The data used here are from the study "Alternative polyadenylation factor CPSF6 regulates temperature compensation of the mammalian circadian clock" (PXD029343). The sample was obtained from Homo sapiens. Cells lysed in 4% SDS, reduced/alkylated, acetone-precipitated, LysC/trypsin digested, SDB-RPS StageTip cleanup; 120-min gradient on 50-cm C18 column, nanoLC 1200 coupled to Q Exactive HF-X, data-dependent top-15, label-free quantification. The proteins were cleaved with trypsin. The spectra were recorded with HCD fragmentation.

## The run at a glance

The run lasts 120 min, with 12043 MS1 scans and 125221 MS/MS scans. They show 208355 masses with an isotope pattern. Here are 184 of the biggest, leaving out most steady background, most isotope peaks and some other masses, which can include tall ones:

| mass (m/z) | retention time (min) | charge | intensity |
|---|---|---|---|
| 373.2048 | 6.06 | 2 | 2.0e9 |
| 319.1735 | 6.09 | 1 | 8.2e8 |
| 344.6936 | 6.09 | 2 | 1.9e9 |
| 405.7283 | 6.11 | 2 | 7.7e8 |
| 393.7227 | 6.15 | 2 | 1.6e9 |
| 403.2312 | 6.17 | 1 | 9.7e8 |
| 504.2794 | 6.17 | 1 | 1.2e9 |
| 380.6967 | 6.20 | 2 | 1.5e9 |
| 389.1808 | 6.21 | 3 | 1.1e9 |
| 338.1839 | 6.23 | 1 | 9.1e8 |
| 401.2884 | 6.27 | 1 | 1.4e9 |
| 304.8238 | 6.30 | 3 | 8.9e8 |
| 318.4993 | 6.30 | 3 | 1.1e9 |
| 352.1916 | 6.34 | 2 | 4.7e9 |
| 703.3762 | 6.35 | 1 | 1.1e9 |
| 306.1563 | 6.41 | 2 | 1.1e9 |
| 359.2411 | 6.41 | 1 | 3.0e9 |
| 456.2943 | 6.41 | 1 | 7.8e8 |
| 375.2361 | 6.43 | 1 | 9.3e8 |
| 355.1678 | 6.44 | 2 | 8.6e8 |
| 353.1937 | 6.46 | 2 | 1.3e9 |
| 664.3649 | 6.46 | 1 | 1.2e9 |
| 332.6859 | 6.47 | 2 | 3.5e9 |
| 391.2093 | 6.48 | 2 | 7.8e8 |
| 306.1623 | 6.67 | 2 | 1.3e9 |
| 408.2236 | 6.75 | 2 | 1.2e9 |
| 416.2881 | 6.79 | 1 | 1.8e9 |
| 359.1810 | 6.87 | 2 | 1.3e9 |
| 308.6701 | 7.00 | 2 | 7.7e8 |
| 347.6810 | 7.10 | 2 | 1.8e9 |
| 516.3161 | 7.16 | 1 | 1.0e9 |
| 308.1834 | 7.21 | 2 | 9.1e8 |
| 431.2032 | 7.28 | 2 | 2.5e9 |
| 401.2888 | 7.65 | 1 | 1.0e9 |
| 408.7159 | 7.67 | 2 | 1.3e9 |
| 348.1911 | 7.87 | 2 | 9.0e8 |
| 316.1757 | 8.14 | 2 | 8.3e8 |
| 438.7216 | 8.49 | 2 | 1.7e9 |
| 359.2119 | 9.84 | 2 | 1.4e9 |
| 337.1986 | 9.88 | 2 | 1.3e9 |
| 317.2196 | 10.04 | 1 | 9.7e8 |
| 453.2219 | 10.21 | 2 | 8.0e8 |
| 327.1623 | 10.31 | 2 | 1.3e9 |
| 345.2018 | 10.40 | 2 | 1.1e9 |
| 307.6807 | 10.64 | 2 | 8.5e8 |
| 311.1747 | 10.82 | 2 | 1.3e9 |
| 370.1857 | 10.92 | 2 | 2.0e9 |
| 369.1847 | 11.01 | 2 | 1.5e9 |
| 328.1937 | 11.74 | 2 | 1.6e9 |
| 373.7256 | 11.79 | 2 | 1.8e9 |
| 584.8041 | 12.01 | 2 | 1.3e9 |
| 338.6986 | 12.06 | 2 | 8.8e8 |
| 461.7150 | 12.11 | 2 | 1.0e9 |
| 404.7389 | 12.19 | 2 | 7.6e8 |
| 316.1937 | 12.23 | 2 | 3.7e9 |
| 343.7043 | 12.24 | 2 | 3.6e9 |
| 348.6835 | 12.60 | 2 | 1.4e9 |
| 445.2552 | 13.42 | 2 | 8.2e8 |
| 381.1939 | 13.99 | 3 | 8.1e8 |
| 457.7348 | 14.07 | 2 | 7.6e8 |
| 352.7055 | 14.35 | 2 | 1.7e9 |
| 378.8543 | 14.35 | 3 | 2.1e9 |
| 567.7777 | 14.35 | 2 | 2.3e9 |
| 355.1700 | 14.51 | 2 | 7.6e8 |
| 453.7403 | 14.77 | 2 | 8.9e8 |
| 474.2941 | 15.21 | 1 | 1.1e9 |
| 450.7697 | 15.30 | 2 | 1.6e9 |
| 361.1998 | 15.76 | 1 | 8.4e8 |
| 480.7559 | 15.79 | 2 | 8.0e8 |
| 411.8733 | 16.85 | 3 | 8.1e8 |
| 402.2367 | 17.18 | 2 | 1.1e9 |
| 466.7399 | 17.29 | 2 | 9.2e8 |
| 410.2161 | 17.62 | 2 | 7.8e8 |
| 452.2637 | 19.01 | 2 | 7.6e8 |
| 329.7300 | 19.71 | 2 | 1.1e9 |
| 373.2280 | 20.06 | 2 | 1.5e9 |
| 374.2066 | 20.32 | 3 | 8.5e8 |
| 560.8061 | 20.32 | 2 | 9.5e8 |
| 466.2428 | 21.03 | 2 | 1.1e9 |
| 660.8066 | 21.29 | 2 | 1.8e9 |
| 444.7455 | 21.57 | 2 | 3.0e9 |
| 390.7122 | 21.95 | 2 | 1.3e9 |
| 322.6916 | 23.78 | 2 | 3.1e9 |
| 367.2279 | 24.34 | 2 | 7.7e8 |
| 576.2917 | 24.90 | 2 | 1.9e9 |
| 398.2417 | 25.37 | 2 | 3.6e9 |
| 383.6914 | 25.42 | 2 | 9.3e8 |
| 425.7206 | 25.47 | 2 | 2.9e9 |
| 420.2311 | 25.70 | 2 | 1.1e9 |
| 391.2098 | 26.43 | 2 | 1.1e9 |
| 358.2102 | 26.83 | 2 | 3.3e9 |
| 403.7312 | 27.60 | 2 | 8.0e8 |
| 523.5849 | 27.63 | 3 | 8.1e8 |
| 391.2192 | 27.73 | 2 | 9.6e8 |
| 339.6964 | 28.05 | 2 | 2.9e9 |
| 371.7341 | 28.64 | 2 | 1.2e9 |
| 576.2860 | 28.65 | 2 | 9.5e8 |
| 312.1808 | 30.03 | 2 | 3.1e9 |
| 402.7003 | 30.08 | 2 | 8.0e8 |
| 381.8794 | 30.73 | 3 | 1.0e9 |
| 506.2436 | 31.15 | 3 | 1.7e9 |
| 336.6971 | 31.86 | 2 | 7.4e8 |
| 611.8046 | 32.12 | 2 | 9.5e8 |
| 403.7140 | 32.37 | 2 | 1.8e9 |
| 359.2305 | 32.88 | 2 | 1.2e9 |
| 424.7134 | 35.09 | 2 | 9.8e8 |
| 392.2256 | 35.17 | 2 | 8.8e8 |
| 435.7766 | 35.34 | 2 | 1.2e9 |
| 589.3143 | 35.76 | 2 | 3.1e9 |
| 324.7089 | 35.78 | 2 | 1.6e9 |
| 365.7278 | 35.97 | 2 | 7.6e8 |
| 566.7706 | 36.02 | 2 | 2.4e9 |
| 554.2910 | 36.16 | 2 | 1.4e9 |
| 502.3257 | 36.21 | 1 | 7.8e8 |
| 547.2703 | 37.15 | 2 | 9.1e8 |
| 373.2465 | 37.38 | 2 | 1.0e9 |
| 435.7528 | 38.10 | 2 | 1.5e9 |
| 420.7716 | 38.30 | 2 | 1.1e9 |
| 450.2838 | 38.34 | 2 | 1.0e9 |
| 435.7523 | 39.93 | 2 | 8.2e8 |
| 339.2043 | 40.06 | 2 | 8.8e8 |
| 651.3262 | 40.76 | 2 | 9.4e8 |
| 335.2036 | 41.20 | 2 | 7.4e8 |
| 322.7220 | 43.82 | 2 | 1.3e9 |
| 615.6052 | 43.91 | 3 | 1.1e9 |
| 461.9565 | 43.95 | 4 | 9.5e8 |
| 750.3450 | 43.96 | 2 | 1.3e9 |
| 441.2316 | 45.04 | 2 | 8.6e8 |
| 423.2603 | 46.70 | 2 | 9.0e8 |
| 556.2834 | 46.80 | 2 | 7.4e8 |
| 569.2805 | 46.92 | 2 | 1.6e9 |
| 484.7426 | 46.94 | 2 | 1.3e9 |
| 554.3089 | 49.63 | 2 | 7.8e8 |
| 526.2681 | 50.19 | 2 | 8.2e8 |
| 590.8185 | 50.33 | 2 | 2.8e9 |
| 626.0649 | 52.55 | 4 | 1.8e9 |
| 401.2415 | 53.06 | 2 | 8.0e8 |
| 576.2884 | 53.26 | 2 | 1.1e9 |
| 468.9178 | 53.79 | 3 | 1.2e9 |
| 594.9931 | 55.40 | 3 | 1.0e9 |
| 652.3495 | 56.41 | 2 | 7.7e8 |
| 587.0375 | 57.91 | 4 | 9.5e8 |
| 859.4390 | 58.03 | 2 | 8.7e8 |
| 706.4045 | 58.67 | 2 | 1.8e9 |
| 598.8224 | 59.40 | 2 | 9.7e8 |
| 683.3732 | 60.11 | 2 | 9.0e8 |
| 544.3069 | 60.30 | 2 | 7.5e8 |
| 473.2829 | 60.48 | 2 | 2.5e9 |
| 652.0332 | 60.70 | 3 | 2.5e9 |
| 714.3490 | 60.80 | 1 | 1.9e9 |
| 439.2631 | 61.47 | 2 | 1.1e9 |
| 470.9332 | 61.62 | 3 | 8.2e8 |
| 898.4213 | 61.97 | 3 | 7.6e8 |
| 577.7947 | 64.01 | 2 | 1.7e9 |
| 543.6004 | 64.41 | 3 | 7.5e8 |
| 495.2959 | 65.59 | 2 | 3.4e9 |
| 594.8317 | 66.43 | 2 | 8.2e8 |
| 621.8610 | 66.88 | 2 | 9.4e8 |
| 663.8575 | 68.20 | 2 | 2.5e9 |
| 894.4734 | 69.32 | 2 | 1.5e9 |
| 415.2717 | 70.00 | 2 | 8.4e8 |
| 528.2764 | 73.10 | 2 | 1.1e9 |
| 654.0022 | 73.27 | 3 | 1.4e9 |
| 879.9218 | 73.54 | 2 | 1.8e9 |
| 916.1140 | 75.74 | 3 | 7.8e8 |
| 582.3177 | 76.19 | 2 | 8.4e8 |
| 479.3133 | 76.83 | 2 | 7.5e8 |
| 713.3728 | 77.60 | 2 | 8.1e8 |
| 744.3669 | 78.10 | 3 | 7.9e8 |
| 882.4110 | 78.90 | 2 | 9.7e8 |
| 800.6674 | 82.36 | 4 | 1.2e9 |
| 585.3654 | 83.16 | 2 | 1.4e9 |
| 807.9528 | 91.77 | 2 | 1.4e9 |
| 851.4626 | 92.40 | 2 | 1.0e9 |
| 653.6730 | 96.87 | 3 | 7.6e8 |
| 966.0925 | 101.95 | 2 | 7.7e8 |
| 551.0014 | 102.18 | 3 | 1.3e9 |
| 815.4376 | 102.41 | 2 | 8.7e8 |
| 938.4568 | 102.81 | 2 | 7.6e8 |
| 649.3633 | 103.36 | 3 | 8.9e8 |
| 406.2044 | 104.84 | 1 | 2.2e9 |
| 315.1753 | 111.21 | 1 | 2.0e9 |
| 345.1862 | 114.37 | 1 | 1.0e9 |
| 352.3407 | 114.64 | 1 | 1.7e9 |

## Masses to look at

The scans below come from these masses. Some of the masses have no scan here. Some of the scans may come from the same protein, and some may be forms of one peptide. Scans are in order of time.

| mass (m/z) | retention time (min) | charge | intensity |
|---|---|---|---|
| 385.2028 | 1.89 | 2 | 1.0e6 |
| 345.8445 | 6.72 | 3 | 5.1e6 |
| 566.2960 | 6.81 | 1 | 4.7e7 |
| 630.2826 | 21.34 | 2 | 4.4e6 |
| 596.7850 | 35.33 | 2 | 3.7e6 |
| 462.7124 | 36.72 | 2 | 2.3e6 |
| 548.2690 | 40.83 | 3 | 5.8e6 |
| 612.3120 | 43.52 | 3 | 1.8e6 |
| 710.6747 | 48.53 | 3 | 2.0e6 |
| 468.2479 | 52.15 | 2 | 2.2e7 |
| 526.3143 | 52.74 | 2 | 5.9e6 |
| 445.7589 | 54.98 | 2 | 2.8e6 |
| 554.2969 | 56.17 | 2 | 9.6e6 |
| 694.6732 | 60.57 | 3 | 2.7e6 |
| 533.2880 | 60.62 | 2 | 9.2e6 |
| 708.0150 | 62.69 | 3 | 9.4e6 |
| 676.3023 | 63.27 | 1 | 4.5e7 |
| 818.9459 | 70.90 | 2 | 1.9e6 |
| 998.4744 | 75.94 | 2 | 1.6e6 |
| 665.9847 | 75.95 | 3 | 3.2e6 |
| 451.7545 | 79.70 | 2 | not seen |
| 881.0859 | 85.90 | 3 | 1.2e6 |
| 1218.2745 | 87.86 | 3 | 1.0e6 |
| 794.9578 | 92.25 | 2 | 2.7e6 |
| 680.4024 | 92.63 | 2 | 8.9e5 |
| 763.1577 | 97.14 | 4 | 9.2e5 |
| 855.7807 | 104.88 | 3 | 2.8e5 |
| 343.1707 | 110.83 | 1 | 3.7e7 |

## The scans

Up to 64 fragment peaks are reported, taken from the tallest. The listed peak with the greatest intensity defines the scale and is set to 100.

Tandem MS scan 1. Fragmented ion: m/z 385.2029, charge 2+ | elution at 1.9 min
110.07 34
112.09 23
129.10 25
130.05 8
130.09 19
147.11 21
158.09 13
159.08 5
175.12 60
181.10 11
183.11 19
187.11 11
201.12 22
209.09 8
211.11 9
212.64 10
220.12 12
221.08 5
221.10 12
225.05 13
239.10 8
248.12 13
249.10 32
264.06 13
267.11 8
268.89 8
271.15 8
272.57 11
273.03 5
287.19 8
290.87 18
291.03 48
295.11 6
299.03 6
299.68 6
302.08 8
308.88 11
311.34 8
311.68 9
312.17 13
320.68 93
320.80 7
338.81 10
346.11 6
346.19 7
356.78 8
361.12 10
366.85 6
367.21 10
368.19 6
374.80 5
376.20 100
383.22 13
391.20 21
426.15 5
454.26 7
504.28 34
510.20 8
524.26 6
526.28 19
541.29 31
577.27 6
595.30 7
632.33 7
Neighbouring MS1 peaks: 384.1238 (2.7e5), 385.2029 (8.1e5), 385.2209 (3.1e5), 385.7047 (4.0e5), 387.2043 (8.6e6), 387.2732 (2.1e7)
Peptide: EVSAAHR
Match confidence: firm, 99%
Protein: DNA (cytosine-5)-methyltransferase 3A (DNMT3A, Q9Y6K1)
Interpreted peaks:
m/z 110.07: immonium H
m/z 112.09: immonium R-NH3
m/z 158.09: y1-NH3
m/z 159.08: SA internal
m/z 175.12: y1
m/z 187.11: VS internal
m/z 201.12: a2
m/z 211.11: b2-H2O
m/z 271.15: y5++
m/z 311.68: y6-H2O++
m/z 312.17: y6-NH3++
m/z 320.68: y6++
m/z 376.20: precursor-H2O++
m/z 383.22: y3
m/z 454.26: y4
m/z 524.26: y5-NH3
m/z 541.29: y5
m/z 577.27: b6-H2O

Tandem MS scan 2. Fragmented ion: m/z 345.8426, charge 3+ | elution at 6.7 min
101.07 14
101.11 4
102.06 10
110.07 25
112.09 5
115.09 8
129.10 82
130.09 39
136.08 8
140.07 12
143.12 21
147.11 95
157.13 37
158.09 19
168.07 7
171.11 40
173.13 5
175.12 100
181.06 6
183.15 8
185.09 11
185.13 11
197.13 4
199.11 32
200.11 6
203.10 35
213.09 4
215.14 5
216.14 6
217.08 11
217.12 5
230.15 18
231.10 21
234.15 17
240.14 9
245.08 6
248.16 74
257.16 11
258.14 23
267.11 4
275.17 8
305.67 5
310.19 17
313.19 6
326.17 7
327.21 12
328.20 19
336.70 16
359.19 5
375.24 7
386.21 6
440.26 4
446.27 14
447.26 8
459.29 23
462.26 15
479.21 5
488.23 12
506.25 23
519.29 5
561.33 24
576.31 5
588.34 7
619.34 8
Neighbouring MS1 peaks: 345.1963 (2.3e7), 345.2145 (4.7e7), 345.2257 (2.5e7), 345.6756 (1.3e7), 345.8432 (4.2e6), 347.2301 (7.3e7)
Peptide: not identified

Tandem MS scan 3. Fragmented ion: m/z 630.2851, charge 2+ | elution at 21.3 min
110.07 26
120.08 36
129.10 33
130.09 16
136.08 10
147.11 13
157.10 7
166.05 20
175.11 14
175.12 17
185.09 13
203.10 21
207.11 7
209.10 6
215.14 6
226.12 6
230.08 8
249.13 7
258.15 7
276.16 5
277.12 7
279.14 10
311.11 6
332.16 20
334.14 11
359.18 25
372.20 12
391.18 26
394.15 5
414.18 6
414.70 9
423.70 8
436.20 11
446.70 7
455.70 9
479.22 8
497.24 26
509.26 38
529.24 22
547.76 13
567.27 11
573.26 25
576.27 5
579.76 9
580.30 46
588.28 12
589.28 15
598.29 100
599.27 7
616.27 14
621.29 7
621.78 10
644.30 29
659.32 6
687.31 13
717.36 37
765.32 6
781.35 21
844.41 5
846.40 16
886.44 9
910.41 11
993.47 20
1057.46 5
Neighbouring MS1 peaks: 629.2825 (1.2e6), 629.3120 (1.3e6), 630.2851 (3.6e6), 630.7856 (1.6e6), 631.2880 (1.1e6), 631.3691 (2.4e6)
Peptide: AYLM[Oxidation]TEGSDEK
Match confidence: fair, 75%
Protein: Mitofusin-1 (MFN1, Q8IWA4), if the peptide is right
Interpreted peaks:
m/z 129.10: y1-H2O
m/z 130.09: y1-NH3
m/z 136.08: immonium Y
m/z 147.11: y1
m/z 207.11: a2
m/z 258.15: y2-H2O
m/z 276.16: y2
m/z 391.18: y3
m/z 765.32: y7

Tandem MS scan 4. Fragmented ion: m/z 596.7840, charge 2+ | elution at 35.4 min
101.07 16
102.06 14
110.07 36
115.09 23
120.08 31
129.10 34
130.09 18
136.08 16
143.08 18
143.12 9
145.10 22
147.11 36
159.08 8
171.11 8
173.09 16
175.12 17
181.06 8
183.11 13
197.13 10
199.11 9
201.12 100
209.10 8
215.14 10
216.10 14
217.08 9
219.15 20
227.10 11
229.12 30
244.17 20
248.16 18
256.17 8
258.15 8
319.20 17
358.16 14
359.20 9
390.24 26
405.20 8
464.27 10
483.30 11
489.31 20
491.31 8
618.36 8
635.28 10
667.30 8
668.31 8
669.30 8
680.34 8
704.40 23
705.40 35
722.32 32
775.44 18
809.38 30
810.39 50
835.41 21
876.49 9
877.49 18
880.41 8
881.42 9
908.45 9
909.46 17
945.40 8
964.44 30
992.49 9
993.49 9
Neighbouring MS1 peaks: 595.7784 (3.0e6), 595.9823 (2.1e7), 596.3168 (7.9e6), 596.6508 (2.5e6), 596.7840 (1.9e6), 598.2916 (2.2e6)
Peptide: DIEISTEEEK
Match confidence: firm, 99%
Protein: La-related protein 7 (LARP7, Q4G0J3)
Interpreted peaks:
m/z 102.06: immonium E
m/z 129.10: y1-H2O
m/z 130.09: y1-NH3
m/z 147.11: y1
m/z 201.12: a2
m/z 229.12: b2
m/z 258.15: y2-H2O
m/z 358.16: b3
m/z 405.20: y3
m/z 635.28: y5
m/z 722.32: y6
m/z 835.41: y7
m/z 964.44: y8
Probable second peptide in the scan: AALAHSEEVTASQVAATK (3+), giving b2 143.08, y2 248.16, b3 256.17, y3 319.20, y4 390.24, y5 489.31, b7 680.34, b8 809.38, b9 908.45

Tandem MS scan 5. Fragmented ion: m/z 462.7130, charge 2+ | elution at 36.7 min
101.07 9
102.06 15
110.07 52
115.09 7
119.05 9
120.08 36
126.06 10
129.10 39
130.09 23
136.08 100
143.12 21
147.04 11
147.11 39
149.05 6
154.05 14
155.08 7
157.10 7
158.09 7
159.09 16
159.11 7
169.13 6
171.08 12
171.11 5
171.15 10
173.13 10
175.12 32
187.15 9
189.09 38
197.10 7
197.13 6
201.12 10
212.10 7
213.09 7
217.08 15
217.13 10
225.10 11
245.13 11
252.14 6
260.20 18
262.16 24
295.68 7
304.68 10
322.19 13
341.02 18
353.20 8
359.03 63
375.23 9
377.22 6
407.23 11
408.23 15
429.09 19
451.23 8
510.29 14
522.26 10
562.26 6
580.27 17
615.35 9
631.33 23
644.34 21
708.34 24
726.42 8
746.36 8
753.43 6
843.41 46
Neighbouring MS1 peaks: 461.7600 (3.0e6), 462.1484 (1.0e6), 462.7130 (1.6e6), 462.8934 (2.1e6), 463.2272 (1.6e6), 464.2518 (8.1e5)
Peptide: SEWM[Oxidation]DLK
Match confidence: firm, 99%
Protein: La-related protein 7 (LARP7, Q4G0J3)
Interpreted peaks:
m/z 102.06: immonium E
m/z 129.10: y1-H2O
m/z 130.09: y1-NH3
m/z 147.11: y1
m/z 159.09: immonium W
m/z 189.09: a2
m/z 217.08: b2
m/z 260.20: y2
m/z 375.23: y3
m/z 522.26: y4
m/z 644.34: y5-CH4SO
m/z 708.34: y5

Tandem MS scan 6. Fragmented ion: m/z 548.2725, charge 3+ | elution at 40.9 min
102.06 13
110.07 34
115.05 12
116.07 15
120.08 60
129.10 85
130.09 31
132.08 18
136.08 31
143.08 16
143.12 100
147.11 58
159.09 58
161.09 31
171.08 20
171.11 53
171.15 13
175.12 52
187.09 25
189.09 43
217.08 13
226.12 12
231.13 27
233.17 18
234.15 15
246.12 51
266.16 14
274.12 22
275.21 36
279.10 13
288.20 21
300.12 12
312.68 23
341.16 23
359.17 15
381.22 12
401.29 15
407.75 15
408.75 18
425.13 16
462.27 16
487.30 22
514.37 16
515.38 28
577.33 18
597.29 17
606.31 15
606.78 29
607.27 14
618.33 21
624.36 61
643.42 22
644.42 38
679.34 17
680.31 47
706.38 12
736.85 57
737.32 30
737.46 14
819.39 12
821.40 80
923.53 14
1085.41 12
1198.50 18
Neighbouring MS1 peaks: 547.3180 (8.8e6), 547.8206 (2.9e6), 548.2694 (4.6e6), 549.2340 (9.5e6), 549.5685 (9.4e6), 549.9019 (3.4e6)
Peptide: no confident match

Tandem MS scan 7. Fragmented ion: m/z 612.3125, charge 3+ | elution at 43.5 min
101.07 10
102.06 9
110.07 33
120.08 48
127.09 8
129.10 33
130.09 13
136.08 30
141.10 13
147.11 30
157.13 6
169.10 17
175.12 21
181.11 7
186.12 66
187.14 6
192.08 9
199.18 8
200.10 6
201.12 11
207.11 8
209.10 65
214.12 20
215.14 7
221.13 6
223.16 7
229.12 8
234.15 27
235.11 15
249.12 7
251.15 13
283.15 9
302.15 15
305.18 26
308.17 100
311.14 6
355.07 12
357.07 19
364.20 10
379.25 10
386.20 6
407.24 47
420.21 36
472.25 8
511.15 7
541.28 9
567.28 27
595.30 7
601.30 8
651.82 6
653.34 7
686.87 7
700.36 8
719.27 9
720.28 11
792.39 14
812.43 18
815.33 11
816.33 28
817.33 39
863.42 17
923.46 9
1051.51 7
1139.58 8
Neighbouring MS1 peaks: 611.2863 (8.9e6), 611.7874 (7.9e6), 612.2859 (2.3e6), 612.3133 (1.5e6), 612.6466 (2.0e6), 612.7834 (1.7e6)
Peptide: NVATFYAQQGTLHEQK
Match confidence: good, 90%
Protein: NEDD4-binding protein 2 (N4BP2, Q86UW6)
Interpreted peaks:
m/z 101.07: immonium Q
m/z 102.06: immonium E
m/z 110.07: immonium H
m/z 120.08: immonium F
m/z 129.10: y1-H2O
m/z 130.09: y1-NH3
m/z 136.08: immonium Y
m/z 147.11: y1
m/z 186.12: a2
m/z 214.12: b2
m/z 386.20: b4
m/z 541.28: y4
m/z 651.82: y11++
m/z 812.43: y7
m/z 923.46: y8-NH3
m/z 1051.51: y9-NH3
m/z 1139.58: y10

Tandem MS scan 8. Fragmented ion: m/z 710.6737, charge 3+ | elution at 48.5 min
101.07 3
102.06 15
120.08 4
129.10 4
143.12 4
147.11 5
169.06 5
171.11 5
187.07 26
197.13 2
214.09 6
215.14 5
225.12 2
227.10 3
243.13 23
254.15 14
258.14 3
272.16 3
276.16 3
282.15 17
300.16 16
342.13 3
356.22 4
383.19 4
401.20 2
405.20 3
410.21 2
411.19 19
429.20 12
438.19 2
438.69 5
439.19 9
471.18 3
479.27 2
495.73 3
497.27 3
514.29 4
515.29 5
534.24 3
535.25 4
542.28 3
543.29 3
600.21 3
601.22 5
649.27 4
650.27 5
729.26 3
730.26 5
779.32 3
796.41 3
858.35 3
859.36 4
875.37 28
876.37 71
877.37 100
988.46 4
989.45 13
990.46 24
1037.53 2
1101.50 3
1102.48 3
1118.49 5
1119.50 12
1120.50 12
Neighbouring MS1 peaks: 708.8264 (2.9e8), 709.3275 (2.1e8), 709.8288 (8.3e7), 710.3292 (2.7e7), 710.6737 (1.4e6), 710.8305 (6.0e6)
Peptide: FM[Oxidation]QDPSLVGHTGLDNPEQK at M+1
Match confidence: speculative, 30%
Alternative assignments: FM[Oxidation]QDPSLVGHTGLDNPEQ[Deamidated]K (speculative, 5%)
The extra dalton could be deamidation or an isotope peak.
Protein: NEDD4-binding protein 2 (N4BP2, Q86UW6), if the peptide is right
Interpreted peaks (best match):
m/z 101.07: immonium Q
m/z 102.06: immonium E
m/z 120.08: immonium F
m/z 129.10: y1-H2O
m/z 147.11: y1
m/z 258.14: y2-NH3
m/z 796.41: y15++

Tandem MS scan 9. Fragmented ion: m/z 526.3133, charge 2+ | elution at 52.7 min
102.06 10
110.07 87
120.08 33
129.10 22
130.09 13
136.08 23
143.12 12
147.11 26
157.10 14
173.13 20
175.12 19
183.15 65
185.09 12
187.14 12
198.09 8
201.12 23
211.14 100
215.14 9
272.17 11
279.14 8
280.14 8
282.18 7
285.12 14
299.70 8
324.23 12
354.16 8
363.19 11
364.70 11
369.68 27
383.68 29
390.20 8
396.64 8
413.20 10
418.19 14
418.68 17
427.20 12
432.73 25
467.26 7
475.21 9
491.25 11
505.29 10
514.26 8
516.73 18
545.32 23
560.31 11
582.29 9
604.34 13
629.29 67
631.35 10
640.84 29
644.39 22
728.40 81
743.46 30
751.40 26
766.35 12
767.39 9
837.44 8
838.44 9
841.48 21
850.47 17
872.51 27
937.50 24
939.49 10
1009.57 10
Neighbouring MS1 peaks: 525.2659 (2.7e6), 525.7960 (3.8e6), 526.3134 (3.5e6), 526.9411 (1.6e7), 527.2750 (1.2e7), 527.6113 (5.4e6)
Peptide: PLLPAGIQDK
Match confidence: firm, 99%
Protein: Mitofusin-1 (MFN1, Q8IWA4)
Interpreted peaks:
m/z 129.10: y1-H2O
m/z 130.09: y1-NH3
m/z 147.11: y1
m/z 183.15: a2
m/z 211.14: b2
m/z 282.18: LPA internal
m/z 324.23: b3
m/z 364.70: y7++
m/z 390.20: y3
m/z 467.26: PAGIQ internal
m/z 560.31: y5
m/z 582.29: PAGIQD internal
m/z 631.35: y6
m/z 728.40: y7
m/z 841.48: y8

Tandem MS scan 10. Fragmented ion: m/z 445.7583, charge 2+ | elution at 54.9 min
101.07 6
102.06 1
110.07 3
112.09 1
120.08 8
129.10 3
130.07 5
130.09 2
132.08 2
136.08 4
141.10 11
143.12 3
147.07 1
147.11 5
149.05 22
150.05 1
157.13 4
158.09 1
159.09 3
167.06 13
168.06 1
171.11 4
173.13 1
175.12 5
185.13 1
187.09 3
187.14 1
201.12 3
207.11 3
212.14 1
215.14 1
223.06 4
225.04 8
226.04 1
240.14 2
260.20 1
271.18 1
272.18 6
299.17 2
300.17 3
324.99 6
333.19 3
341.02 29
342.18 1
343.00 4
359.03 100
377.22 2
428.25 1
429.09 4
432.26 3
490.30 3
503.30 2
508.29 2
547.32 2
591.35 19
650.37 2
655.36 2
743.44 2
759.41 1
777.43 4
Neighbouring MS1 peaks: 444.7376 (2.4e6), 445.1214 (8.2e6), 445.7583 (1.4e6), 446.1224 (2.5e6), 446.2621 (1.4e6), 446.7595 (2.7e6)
Peptide: LWTLTTR
Match confidence: good, 90%
Protein: Leucine--tRNA ligase, mitochondrial (LARS2, Q15031)
Interpreted peaks:
m/z 112.09: immonium R-NH3
m/z 158.09: y1-NH3
m/z 159.09: immonium W
m/z 175.12: y1
m/z 272.18: a2
m/z 300.17: b2
m/z 377.22: y3
m/z 490.30: y4
m/z 591.35: y5
m/z 777.43: y6

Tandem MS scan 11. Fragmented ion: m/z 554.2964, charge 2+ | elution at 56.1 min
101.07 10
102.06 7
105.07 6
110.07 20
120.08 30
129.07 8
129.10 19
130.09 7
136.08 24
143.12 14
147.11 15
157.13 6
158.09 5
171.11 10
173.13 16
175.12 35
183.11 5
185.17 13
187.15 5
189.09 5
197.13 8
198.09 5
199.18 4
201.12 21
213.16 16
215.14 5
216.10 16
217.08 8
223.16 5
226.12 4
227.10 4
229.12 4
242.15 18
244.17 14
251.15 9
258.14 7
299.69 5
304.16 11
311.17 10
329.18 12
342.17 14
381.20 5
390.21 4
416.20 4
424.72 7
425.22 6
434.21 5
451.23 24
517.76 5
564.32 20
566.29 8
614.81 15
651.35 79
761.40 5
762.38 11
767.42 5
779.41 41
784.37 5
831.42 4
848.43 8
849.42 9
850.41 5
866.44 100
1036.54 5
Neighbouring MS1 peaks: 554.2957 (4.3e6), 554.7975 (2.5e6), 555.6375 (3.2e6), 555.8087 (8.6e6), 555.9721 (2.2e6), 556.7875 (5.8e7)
Peptide: AGLSQSLFER
Match confidence: firm, 99%
Protein: Regulator of nonsense transcripts 1 (UPF1, Q92900)
Interpreted peaks:
m/z 101.07: a2
m/z 102.06: immonium E
m/z 120.08: immonium F
m/z 129.07: b2
m/z 143.12: GL-CO internal
m/z 158.09: y1-NH3
m/z 171.11: GL internal
m/z 173.13: LS-CO internal
m/z 175.12: y1
m/z 183.11: LS-H2O internal
m/z 198.09: SQ-H2O internal
m/z 201.12: LS internal
m/z 216.10: SQ internal
m/z 242.15: b3
m/z 258.14: GLS internal
m/z 304.16: y2
m/z 311.17: b4-H2O
m/z 329.18: b4
m/z 381.20: y6-H2O++
m/z 390.21: y6++
m/z 424.72: y7-H2O++
m/z 425.22: y7-NH3++
m/z 434.21: y3-NH3
m/z 451.23: y3
m/z 564.32: y4
m/z 651.35: y5
m/z 761.40: y6-H2O
m/z 762.38: y6-NH3
m/z 779.41: y6
m/z 848.43: y7-H2O
m/z 849.42: y7-NH3
m/z 866.44: y7
m/z 1036.54: y9

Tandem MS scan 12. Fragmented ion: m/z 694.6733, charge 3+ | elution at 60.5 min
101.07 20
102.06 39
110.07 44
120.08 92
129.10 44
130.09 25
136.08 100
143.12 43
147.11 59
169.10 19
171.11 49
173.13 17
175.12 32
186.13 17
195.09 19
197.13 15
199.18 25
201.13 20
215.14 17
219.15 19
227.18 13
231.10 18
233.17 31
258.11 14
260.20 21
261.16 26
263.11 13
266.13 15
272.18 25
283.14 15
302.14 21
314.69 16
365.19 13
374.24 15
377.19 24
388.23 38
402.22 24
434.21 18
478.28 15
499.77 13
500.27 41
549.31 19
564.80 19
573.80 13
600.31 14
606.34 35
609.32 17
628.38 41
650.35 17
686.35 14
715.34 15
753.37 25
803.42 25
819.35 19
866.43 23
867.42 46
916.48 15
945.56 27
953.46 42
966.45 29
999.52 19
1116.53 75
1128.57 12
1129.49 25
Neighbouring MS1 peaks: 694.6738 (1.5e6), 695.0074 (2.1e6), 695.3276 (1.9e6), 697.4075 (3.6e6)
Peptide: GHAVLAGM[Oxidation]NVYSSEFENIK
Match confidence: firm, 99%
Protein: Protein disulfide-isomerase A5 (PDIA5, Q14554)
Interpreted peaks:
m/z 102.06: immonium E
m/z 110.07: immonium H
m/z 120.08: immonium F
m/z 129.10: y1-H2O
m/z 130.09: y1-NH3
m/z 136.08: immonium Y
m/z 143.12: AV-CO internal
m/z 147.11: y1
m/z 171.11: AV internal
m/z 195.09: b2
m/z 260.20: y2
m/z 266.13: b3
m/z 365.19: b4
m/z 374.24: y3
m/z 377.19: b8++
m/z 434.21: b9++
m/z 478.28: b5
m/z 549.31: b6
m/z 606.34: b7
m/z 650.35: y5
m/z 753.37: b8
m/z 803.42: b9-CH4SO
m/z 866.43: y7
m/z 867.42: b9
m/z 953.46: y8
m/z 1116.53: y9

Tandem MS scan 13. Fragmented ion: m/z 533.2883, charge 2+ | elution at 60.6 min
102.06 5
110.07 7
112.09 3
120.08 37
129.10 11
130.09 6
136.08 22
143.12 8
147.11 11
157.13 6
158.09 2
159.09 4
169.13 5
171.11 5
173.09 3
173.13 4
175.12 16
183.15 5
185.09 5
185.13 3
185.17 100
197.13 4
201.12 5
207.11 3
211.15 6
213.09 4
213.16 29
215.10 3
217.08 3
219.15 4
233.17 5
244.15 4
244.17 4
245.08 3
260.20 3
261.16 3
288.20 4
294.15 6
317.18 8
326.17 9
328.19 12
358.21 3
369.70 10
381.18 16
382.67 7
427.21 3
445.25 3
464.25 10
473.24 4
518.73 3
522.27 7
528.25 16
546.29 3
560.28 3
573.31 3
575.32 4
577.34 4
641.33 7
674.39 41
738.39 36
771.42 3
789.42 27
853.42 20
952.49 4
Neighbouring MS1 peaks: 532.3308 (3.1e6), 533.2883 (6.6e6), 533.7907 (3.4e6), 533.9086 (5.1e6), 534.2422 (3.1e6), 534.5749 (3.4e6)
Peptide: LVDPLFSM[Oxidation]K
Match confidence: firm, 99%
Protein: Glucosamine-6-phosphate deaminase 2 (GNPDA2, Q8TDQ7)
Interpreted peaks:
m/z 120.08: immonium F
m/z 129.10: y1-H2O
m/z 130.09: y1-NH3
m/z 147.11: y1
m/z 183.15: PL-CO internal
m/z 185.09: DP-CO internal
m/z 185.17: a2
m/z 211.15: PL internal
m/z 213.09: DP internal
m/z 213.16: b2
m/z 215.10: VD internal
m/z 233.17: LF-CO internal
m/z 261.16: LF internal
m/z 294.15: y2
m/z 317.18: y3-CH4SO
m/z 326.17: DPL internal
m/z 328.19: b3
m/z 358.21: PLF internal
m/z 369.70: y6++
m/z 381.18: y3
m/z 427.21: y7++
m/z 445.25: PLFS internal
m/z 464.25: y4-CH4SO
m/z 473.24: DPLF internal
m/z 528.25: y4
m/z 641.33: y5
m/z 674.39: y6-CH4SO
m/z 738.39: y6
m/z 789.42: y7-CH4SO
m/z 853.42: y7
m/z 952.49: y8

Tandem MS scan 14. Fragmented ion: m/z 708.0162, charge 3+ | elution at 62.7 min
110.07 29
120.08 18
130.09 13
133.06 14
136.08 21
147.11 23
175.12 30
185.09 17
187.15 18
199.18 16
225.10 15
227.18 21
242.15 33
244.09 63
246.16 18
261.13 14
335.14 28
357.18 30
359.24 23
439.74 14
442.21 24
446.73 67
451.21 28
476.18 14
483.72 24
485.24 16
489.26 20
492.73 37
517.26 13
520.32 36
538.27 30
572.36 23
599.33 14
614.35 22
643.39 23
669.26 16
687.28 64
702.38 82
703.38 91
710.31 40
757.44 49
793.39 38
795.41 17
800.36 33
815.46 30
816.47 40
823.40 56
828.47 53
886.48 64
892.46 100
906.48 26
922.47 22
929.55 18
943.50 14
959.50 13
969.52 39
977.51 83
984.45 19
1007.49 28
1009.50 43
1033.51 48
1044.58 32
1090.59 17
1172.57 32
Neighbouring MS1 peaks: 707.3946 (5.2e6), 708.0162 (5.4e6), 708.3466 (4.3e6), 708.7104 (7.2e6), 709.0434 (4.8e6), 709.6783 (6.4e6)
Peptide: HSVESM[Oxidation]ITTLDPGM[Oxidation]APYIK
Match confidence: firm, 99%
Protein: Protein PRRC1 (PRRC1, Q96M27)
Interpreted peaks:
m/z 110.07: immonium H
m/z 130.09: y1-NH3
m/z 136.08: immonium Y
m/z 147.11: y1
m/z 225.10: b2
m/z 335.14: b6-H2O++
m/z 442.21: b8-H2O++
m/z 446.73: y8++
m/z 451.21: b8++
m/z 492.73: b9-H2O++
m/z 520.32: y4
m/z 669.26: b6-H2O
m/z 687.28: b6
m/z 795.41: y7
m/z 800.36: b7
m/z 828.47: y8-CH4SO
m/z 892.46: y8
m/z 984.45: b9-H2O
m/z 1007.49: y9

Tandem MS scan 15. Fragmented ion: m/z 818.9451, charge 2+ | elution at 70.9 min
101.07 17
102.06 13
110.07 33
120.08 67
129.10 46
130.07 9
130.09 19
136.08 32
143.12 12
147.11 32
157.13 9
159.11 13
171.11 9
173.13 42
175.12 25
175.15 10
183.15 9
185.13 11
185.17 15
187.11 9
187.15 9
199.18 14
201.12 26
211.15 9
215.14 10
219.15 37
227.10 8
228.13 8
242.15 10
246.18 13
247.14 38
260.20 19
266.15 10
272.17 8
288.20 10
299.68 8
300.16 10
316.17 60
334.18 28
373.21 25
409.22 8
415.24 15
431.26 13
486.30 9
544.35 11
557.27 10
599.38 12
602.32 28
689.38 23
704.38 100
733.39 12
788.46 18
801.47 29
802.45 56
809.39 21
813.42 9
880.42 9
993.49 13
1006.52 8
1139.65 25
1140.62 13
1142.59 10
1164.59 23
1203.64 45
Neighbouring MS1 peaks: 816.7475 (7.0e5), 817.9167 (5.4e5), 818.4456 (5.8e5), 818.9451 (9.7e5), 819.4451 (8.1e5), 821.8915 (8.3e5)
Peptide: FVSVPIIM[Oxidation]SSSVPEK at M+1
Match confidence: firm, 99%
Protein: NEDD4-binding protein 2 (N4BP2, Q86UW6)
Interpreted peaks:
m/z 102.06: immonium E
m/z 120.08: immonium F
m/z 129.10: y1-H2O
m/z 130.09: y1-NH3
m/z 147.11: y1
m/z 219.15: a2
m/z 247.14: b2
m/z 316.17: b3-H2O
m/z 334.18: b3
m/z 373.21: y3
m/z 415.24: b4-H2O
m/z 602.32: y11++
m/z 733.39: y7
m/z 880.42: y8
m/z 993.49: y9
m/z 1164.59: b11
m/z 1203.64: y11

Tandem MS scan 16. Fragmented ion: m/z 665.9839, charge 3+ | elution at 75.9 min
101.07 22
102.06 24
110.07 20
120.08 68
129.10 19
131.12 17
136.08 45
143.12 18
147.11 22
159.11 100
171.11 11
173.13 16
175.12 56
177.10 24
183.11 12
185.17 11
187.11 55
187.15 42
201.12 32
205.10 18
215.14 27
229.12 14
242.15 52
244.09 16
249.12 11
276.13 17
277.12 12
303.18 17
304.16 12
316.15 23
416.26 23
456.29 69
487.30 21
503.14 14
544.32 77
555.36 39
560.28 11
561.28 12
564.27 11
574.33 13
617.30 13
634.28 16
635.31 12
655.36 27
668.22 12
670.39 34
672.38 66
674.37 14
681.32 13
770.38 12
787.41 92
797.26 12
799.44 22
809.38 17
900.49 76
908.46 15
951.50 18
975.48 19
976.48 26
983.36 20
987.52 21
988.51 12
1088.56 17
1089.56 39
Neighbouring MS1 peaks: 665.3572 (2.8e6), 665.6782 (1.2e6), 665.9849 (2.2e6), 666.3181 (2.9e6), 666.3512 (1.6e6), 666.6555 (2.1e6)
Peptide: SVEFEEM[Oxidation]DILDQGALQR
Match confidence: firm, 99%
Protein: UDP-glucose 4-epimerase (GALE, Q14376)
Interpreted peaks:
m/z 101.07: immonium Q
m/z 102.06: immonium E
m/z 120.08: immonium F
m/z 159.11: a2
m/z 175.12: y1
m/z 187.11: b2
m/z 201.12: VE-CO internal
m/z 229.12: VE internal
m/z 242.15: LQ internal
m/z 244.09: DQ internal
m/z 249.12: EF-CO internal
m/z 277.12: EF internal
m/z 303.18: y2
m/z 316.15: b3
m/z 416.26: y3
m/z 487.30: y4
m/z 544.32: y5
m/z 655.36: y6-NH3
m/z 672.38: y6
m/z 770.38: y7-NH3
m/z 787.41: y7
m/z 900.49: y8
m/z 983.36: b8

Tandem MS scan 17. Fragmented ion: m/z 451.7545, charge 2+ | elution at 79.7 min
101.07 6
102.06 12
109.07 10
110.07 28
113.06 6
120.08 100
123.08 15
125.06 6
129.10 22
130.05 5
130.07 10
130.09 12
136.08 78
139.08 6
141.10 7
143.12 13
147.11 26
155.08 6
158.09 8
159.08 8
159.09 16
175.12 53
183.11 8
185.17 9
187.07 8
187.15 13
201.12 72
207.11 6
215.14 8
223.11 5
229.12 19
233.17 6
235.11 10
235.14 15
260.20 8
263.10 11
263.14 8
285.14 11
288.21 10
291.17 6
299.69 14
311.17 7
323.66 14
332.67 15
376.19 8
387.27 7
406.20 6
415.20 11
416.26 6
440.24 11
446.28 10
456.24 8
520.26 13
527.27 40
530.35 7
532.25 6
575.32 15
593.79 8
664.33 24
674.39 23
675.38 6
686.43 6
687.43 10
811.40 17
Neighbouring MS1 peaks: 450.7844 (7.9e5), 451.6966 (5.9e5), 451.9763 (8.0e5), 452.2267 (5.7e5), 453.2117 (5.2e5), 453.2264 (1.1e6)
Peptide: DIVEWLK
Match confidence: good, 90%
Alternative assignments: DLVEWLK (speculative, 5%)
The I/L forms fit the peaks equally well.
Protein: Protein disulfide-isomerase A5 (PDIA5, Q14554) (or a close relative)
Interpreted peaks (best match):
m/z 102.06: immonium E
m/z 129.10: y1-H2O
m/z 130.09: y1-NH3
m/z 147.11: y1
m/z 159.09: immonium W
m/z 201.12: a2
m/z 229.12: b2
m/z 260.20: y2
m/z 415.20: VEW internal
m/z 446.28: y3
m/z 575.32: y4
m/z 674.39: y5

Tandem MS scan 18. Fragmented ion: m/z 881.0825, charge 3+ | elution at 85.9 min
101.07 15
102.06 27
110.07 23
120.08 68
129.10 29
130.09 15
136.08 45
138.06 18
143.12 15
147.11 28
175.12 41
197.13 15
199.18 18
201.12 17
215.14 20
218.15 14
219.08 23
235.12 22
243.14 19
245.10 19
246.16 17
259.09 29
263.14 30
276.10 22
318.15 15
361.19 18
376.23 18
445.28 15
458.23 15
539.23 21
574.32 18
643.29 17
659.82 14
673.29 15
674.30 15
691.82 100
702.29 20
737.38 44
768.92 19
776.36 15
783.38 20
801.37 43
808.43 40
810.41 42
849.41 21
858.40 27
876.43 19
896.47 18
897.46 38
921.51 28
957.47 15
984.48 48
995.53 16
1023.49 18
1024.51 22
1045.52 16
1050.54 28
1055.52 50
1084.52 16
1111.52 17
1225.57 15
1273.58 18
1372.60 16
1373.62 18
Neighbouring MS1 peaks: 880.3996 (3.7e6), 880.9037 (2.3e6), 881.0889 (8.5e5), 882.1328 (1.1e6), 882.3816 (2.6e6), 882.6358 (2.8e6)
Peptide: PM[Oxidation]FFYVTQGQEEIASSGTSYLNR
Match confidence: good, 90%
Protein: Regulator of nonsense transcripts 1 (UPF1, Q92900)
Interpreted peaks:
m/z 101.07: immonium Q
m/z 102.06: immonium E
m/z 120.08: immonium F
m/z 136.08: immonium Y
m/z 175.12: y1
m/z 245.10: b2
m/z 539.23: b4
m/z 674.30: a5
m/z 702.29: b5
m/z 801.37: b6
m/z 810.41: y7
m/z 897.46: y8
m/z 984.48: y9
m/z 1023.49: b9-CH4SO
m/z 1055.52: y10

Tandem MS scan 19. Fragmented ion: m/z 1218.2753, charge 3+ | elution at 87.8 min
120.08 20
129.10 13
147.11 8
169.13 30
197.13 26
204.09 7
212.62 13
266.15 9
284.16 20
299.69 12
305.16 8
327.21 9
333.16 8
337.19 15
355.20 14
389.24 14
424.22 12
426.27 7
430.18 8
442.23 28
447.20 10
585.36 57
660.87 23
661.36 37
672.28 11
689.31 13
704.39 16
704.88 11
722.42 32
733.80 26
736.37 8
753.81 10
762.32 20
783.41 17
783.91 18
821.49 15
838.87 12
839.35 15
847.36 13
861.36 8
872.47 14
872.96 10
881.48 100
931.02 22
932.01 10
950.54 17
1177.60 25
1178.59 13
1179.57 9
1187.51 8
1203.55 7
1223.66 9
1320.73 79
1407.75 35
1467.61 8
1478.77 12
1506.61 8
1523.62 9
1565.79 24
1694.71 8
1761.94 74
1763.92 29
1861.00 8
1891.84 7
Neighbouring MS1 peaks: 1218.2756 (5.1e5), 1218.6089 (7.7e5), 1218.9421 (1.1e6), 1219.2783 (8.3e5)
Peptide: GAGFNQNN[Deamidated]GAGSENFGLGVVPVSASPSSVEVHPVLEK
Match confidence: good, 90%
Protein: YTH domain-containing family protein 3 (YTHDF3, Q7Z739)
Interpreted peaks:
m/z 120.08: immonium F
m/z 129.10: y1-H2O
m/z 147.11: y1
m/z 169.13: VP-CO internal
m/z 197.13: VP internal
m/z 266.15: PVS-H2O internal
m/z 284.16: PVS internal
m/z 305.16: a4
m/z 327.21: GLGV internal
m/z 333.16: b4
m/z 355.20: PVSA internal
m/z 389.24: y3
m/z 430.18: b5-NH3
m/z 442.23: PVSAS internal
m/z 447.20: b5
m/z 585.36: y5
m/z 660.87: y12++
m/z 672.28: b7-NH3
m/z 689.31: b7
m/z 704.39: y13++
m/z 722.42: y6
m/z 783.41: y15++
m/z 783.91: y15++ M+1
m/z 821.49: y7
m/z 861.36: b9
m/z 872.47: y17-H2O++
m/z 872.96: y17-NH3++
m/z 881.48: y17++
m/z 931.02: y18++
m/z 950.54: y8
m/z 1223.66: y11
m/z 1320.73: y12
m/z 1407.75: y13
m/z 1478.77: y14
m/z 1506.61: b16-NH3
m/z 1523.62: b16
m/z 1565.79: y15
m/z 1761.94: y17
m/z 1861.00: y18
m/z 1891.84: b20

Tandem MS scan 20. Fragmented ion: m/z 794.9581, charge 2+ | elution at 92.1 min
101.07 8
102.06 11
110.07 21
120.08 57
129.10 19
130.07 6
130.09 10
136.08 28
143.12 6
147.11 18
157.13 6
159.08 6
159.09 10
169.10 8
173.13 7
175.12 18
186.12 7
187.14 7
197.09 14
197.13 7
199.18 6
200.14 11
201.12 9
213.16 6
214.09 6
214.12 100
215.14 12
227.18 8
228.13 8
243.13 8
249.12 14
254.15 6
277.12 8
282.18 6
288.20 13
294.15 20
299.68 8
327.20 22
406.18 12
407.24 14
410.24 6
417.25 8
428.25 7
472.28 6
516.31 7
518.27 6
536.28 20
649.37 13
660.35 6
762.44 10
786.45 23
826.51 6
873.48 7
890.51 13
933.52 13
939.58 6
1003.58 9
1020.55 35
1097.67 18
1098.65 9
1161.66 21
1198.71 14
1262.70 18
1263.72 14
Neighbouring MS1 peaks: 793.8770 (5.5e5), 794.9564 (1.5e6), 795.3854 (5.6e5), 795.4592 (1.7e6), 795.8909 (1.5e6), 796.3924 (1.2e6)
Peptide: VNLTGTIQLLEIM[Oxidation]K
Match confidence: firm, 99%
Protein: UDP-glucose 4-epimerase (GALE, Q14376)
Interpreted peaks:
m/z 101.07: immonium Q
m/z 102.06: immonium E
m/z 129.10: y1-H2O
m/z 130.09: y1-NH3
m/z 147.11: y1
m/z 159.08: TG internal
m/z 186.12: a2
m/z 187.14: LT-CO internal
m/z 197.09: b2-NH3
m/z 197.13: LT-H2O internal
m/z 199.18: LL-CO internal
m/z 200.14: NL-CO internal
m/z 214.12: b2
m/z 215.14: LT internal
m/z 227.18: LL internal
m/z 228.13: NL internal
m/z 243.13: LE internal
m/z 277.12: y2-NH3
m/z 294.15: y2
m/z 327.20: b3
m/z 407.24: y3
m/z 410.24: b4-H2O
m/z 428.25: b4
m/z 472.28: y4-CH4SO
m/z 518.27: y4-H2O
m/z 536.28: y4
m/z 649.37: y5
m/z 762.44: y6
m/z 826.51: y7-CH4SO
m/z 873.48: y7-NH3
m/z 890.51: y7
m/z 1003.58: y8
m/z 1161.66: y10
m/z 1198.71: y11-CH4SO
m/z 1262.70: y11

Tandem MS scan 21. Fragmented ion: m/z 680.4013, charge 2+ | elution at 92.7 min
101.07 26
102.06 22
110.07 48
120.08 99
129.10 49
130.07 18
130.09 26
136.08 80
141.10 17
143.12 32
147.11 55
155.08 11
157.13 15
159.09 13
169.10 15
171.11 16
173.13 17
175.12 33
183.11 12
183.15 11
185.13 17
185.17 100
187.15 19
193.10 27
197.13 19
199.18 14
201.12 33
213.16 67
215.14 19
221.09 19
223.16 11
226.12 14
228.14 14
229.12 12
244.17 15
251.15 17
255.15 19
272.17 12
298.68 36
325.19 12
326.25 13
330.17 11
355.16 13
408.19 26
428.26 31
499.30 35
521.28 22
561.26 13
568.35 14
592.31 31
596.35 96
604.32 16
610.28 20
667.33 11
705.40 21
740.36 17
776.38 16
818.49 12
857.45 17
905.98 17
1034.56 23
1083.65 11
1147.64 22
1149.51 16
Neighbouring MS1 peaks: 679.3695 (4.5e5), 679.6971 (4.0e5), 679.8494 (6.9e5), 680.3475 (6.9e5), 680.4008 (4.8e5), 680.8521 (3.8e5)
Peptide: LVLSELLAIM[Oxidation]NK
Match confidence: firm, 99%
Protein: Integrator complex subunit 2 (INTS2, Q9H0H0)
Interpreted peaks:
m/z 102.06: immonium E
m/z 129.10: y1-H2O
m/z 130.09: y1-NH3
m/z 147.11: y1
m/z 185.17: a2
m/z 213.16: b2
m/z 326.25: b3
m/z 330.17: LSE internal
m/z 408.19: y3
m/z 521.28: y4
m/z 592.31: y5
m/z 705.40: y6
m/z 818.49: y7
m/z 1034.56: y9
m/z 1083.65: y10-CH4SO
m/z 1147.64: y10

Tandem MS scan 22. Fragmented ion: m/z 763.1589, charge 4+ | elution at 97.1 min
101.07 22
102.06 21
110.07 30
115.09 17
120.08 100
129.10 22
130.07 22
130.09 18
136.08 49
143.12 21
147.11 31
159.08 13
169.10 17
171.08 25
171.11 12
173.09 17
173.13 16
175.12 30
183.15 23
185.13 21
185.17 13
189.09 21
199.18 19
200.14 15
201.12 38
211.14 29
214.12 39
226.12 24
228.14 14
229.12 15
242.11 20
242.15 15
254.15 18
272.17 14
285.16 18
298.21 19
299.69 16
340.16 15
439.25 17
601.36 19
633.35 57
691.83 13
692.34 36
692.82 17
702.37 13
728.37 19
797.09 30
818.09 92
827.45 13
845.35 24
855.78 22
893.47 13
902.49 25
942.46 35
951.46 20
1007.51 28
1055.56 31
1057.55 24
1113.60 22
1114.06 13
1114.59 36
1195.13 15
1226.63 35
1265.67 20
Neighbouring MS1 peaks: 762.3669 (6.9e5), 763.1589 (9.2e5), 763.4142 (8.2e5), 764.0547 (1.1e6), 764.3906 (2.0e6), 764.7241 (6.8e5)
Peptide: VNASLLPQNVLDLHGLHVDEALEHLM[Oxidation]R
Match confidence: good, 90%
Protein: NEDD4-binding protein 2 (N4BP2, Q86UW6)
Interpreted peaks:
m/z 101.07: immonium Q
m/z 102.06: immonium E
m/z 110.07: immonium H
m/z 175.12: y1
m/z 214.12: b2
m/z 285.16: b3
m/z 340.16: PQN internal
m/z 818.09: y21+++
m/z 855.78: y22+++
m/z 893.47: y15++
m/z 902.49: b17-H2O++
m/z 942.46: y16-NH3++
m/z 1007.51: y17++
m/z 1114.06: y19++
m/z 1226.63: y21++

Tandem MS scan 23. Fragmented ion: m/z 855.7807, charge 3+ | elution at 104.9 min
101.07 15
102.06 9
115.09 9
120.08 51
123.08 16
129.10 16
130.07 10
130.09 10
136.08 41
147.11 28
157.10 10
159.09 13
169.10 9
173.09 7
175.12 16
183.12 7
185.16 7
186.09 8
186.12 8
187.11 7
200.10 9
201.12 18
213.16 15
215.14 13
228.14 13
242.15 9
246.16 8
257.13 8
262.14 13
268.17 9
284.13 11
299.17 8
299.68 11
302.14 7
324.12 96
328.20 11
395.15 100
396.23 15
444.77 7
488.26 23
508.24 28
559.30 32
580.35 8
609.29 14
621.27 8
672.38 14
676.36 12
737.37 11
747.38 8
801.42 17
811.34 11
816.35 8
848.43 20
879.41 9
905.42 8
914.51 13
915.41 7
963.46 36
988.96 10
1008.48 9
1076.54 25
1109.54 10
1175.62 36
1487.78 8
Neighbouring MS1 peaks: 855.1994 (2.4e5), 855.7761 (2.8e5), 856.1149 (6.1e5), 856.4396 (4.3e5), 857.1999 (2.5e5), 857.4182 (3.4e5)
Peptide: not identified

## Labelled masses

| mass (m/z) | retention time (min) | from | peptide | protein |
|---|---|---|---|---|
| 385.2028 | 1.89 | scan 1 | EVSAAHR | DNMT3A |
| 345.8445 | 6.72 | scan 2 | unassigned | - |
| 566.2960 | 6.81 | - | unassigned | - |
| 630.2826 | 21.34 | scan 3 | AYLM[Oxidation]TEGSDEK (uncertain) | MFN1, if the peptide is right |
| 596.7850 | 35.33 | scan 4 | DIEISTEEEK | LARP7 |
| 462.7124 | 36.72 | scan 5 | SEWM[Oxidation]DLK | LARP7 |
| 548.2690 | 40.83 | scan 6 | unassigned | - |
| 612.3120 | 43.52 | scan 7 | NVATFYAQQGTLHEQK | N4BP2 |
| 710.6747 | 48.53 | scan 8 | FM[Oxidation]QDPSLVGHTGLDNPEQK at M+1 (only a guess) | N4BP2, if the peptide is right |
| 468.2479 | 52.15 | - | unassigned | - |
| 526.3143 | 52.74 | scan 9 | PLLPAGIQDK | MFN1 |
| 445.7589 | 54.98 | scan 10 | LWTLTTR | LARS2 |
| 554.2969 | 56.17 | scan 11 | AGLSQSLFER | UPF1 |
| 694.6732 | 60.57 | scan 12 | GHAVLAGM[Oxidation]NVYSSEFENIK | PDIA5 |
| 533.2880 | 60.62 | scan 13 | LVDPLFSM[Oxidation]K | GNPDA2 |
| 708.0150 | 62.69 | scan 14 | HSVESM[Oxidation]ITTLDPGM[Oxidation]APYIK | PRRC1 |
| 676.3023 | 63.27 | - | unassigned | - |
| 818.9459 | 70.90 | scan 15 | FVSVPIIM[Oxidation]SSSVPEK at M+1 | N4BP2 |
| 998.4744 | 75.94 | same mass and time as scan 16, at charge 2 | SVEFEEM[Oxidation]DILDQGALQR | GALE |
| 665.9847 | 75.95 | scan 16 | SVEFEEM[Oxidation]DILDQGALQR | GALE |
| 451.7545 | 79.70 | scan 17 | DIVEWLK | PDIA5 (or a close relative) |
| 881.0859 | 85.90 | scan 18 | PM[Oxidation]FFYVTQGQEEIASSGTSYLNR | UPF1 |
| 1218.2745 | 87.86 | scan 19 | GAGFNQNN[Deamidated]GAGSENFGLGVVPVSASPSSVEVHPVLEK | YTHDF3 |
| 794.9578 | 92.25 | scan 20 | VNLTGTIQLLEIM[Oxidation]K | GALE |
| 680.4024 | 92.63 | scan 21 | LVLSELLAIM[Oxidation]NK | INTS2 |
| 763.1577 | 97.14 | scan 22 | VNASLLPQNVLDLHGLHVDEALEHLM[Oxidation]R | N4BP2 |
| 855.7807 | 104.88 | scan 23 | unassigned | - |
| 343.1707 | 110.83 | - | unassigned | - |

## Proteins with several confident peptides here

- Scans 4 and 5: 2 peptides of La-related protein 7 (LARP7, Q4G0J3). These scans cover residues 333-342 and 382-388 of its 582 residues.
- Scans 7, 15 and 22: 3 peptides of NEDD4-binding protein 2 (N4BP2, Q86UW6). These scans cover residues 576-590, 1650-1665 and 1681-1707 of its 1770 residues. Scan 8 may belong here too.
- Scans 11 and 18: 2 peptides of Regulator of nonsense transcripts 1 (UPF1, Q92900). These scans cover residues 689-698 and 756-778 of its 1129 residues.
- Scans 12 and 17: 2 peptides of Protein disulfide-isomerase A5 (PDIA5, Q14554). These scans cover residues 201-219 and 251-257 of its 519 residues. 1 of the peptides could also come from a close relative.
- Scans 16 and 20: 2 peptides of UDP-glucose 4-epimerase (GALE, Q14376). These scans cover residues 59-75 and 107-120 of its 348 residues.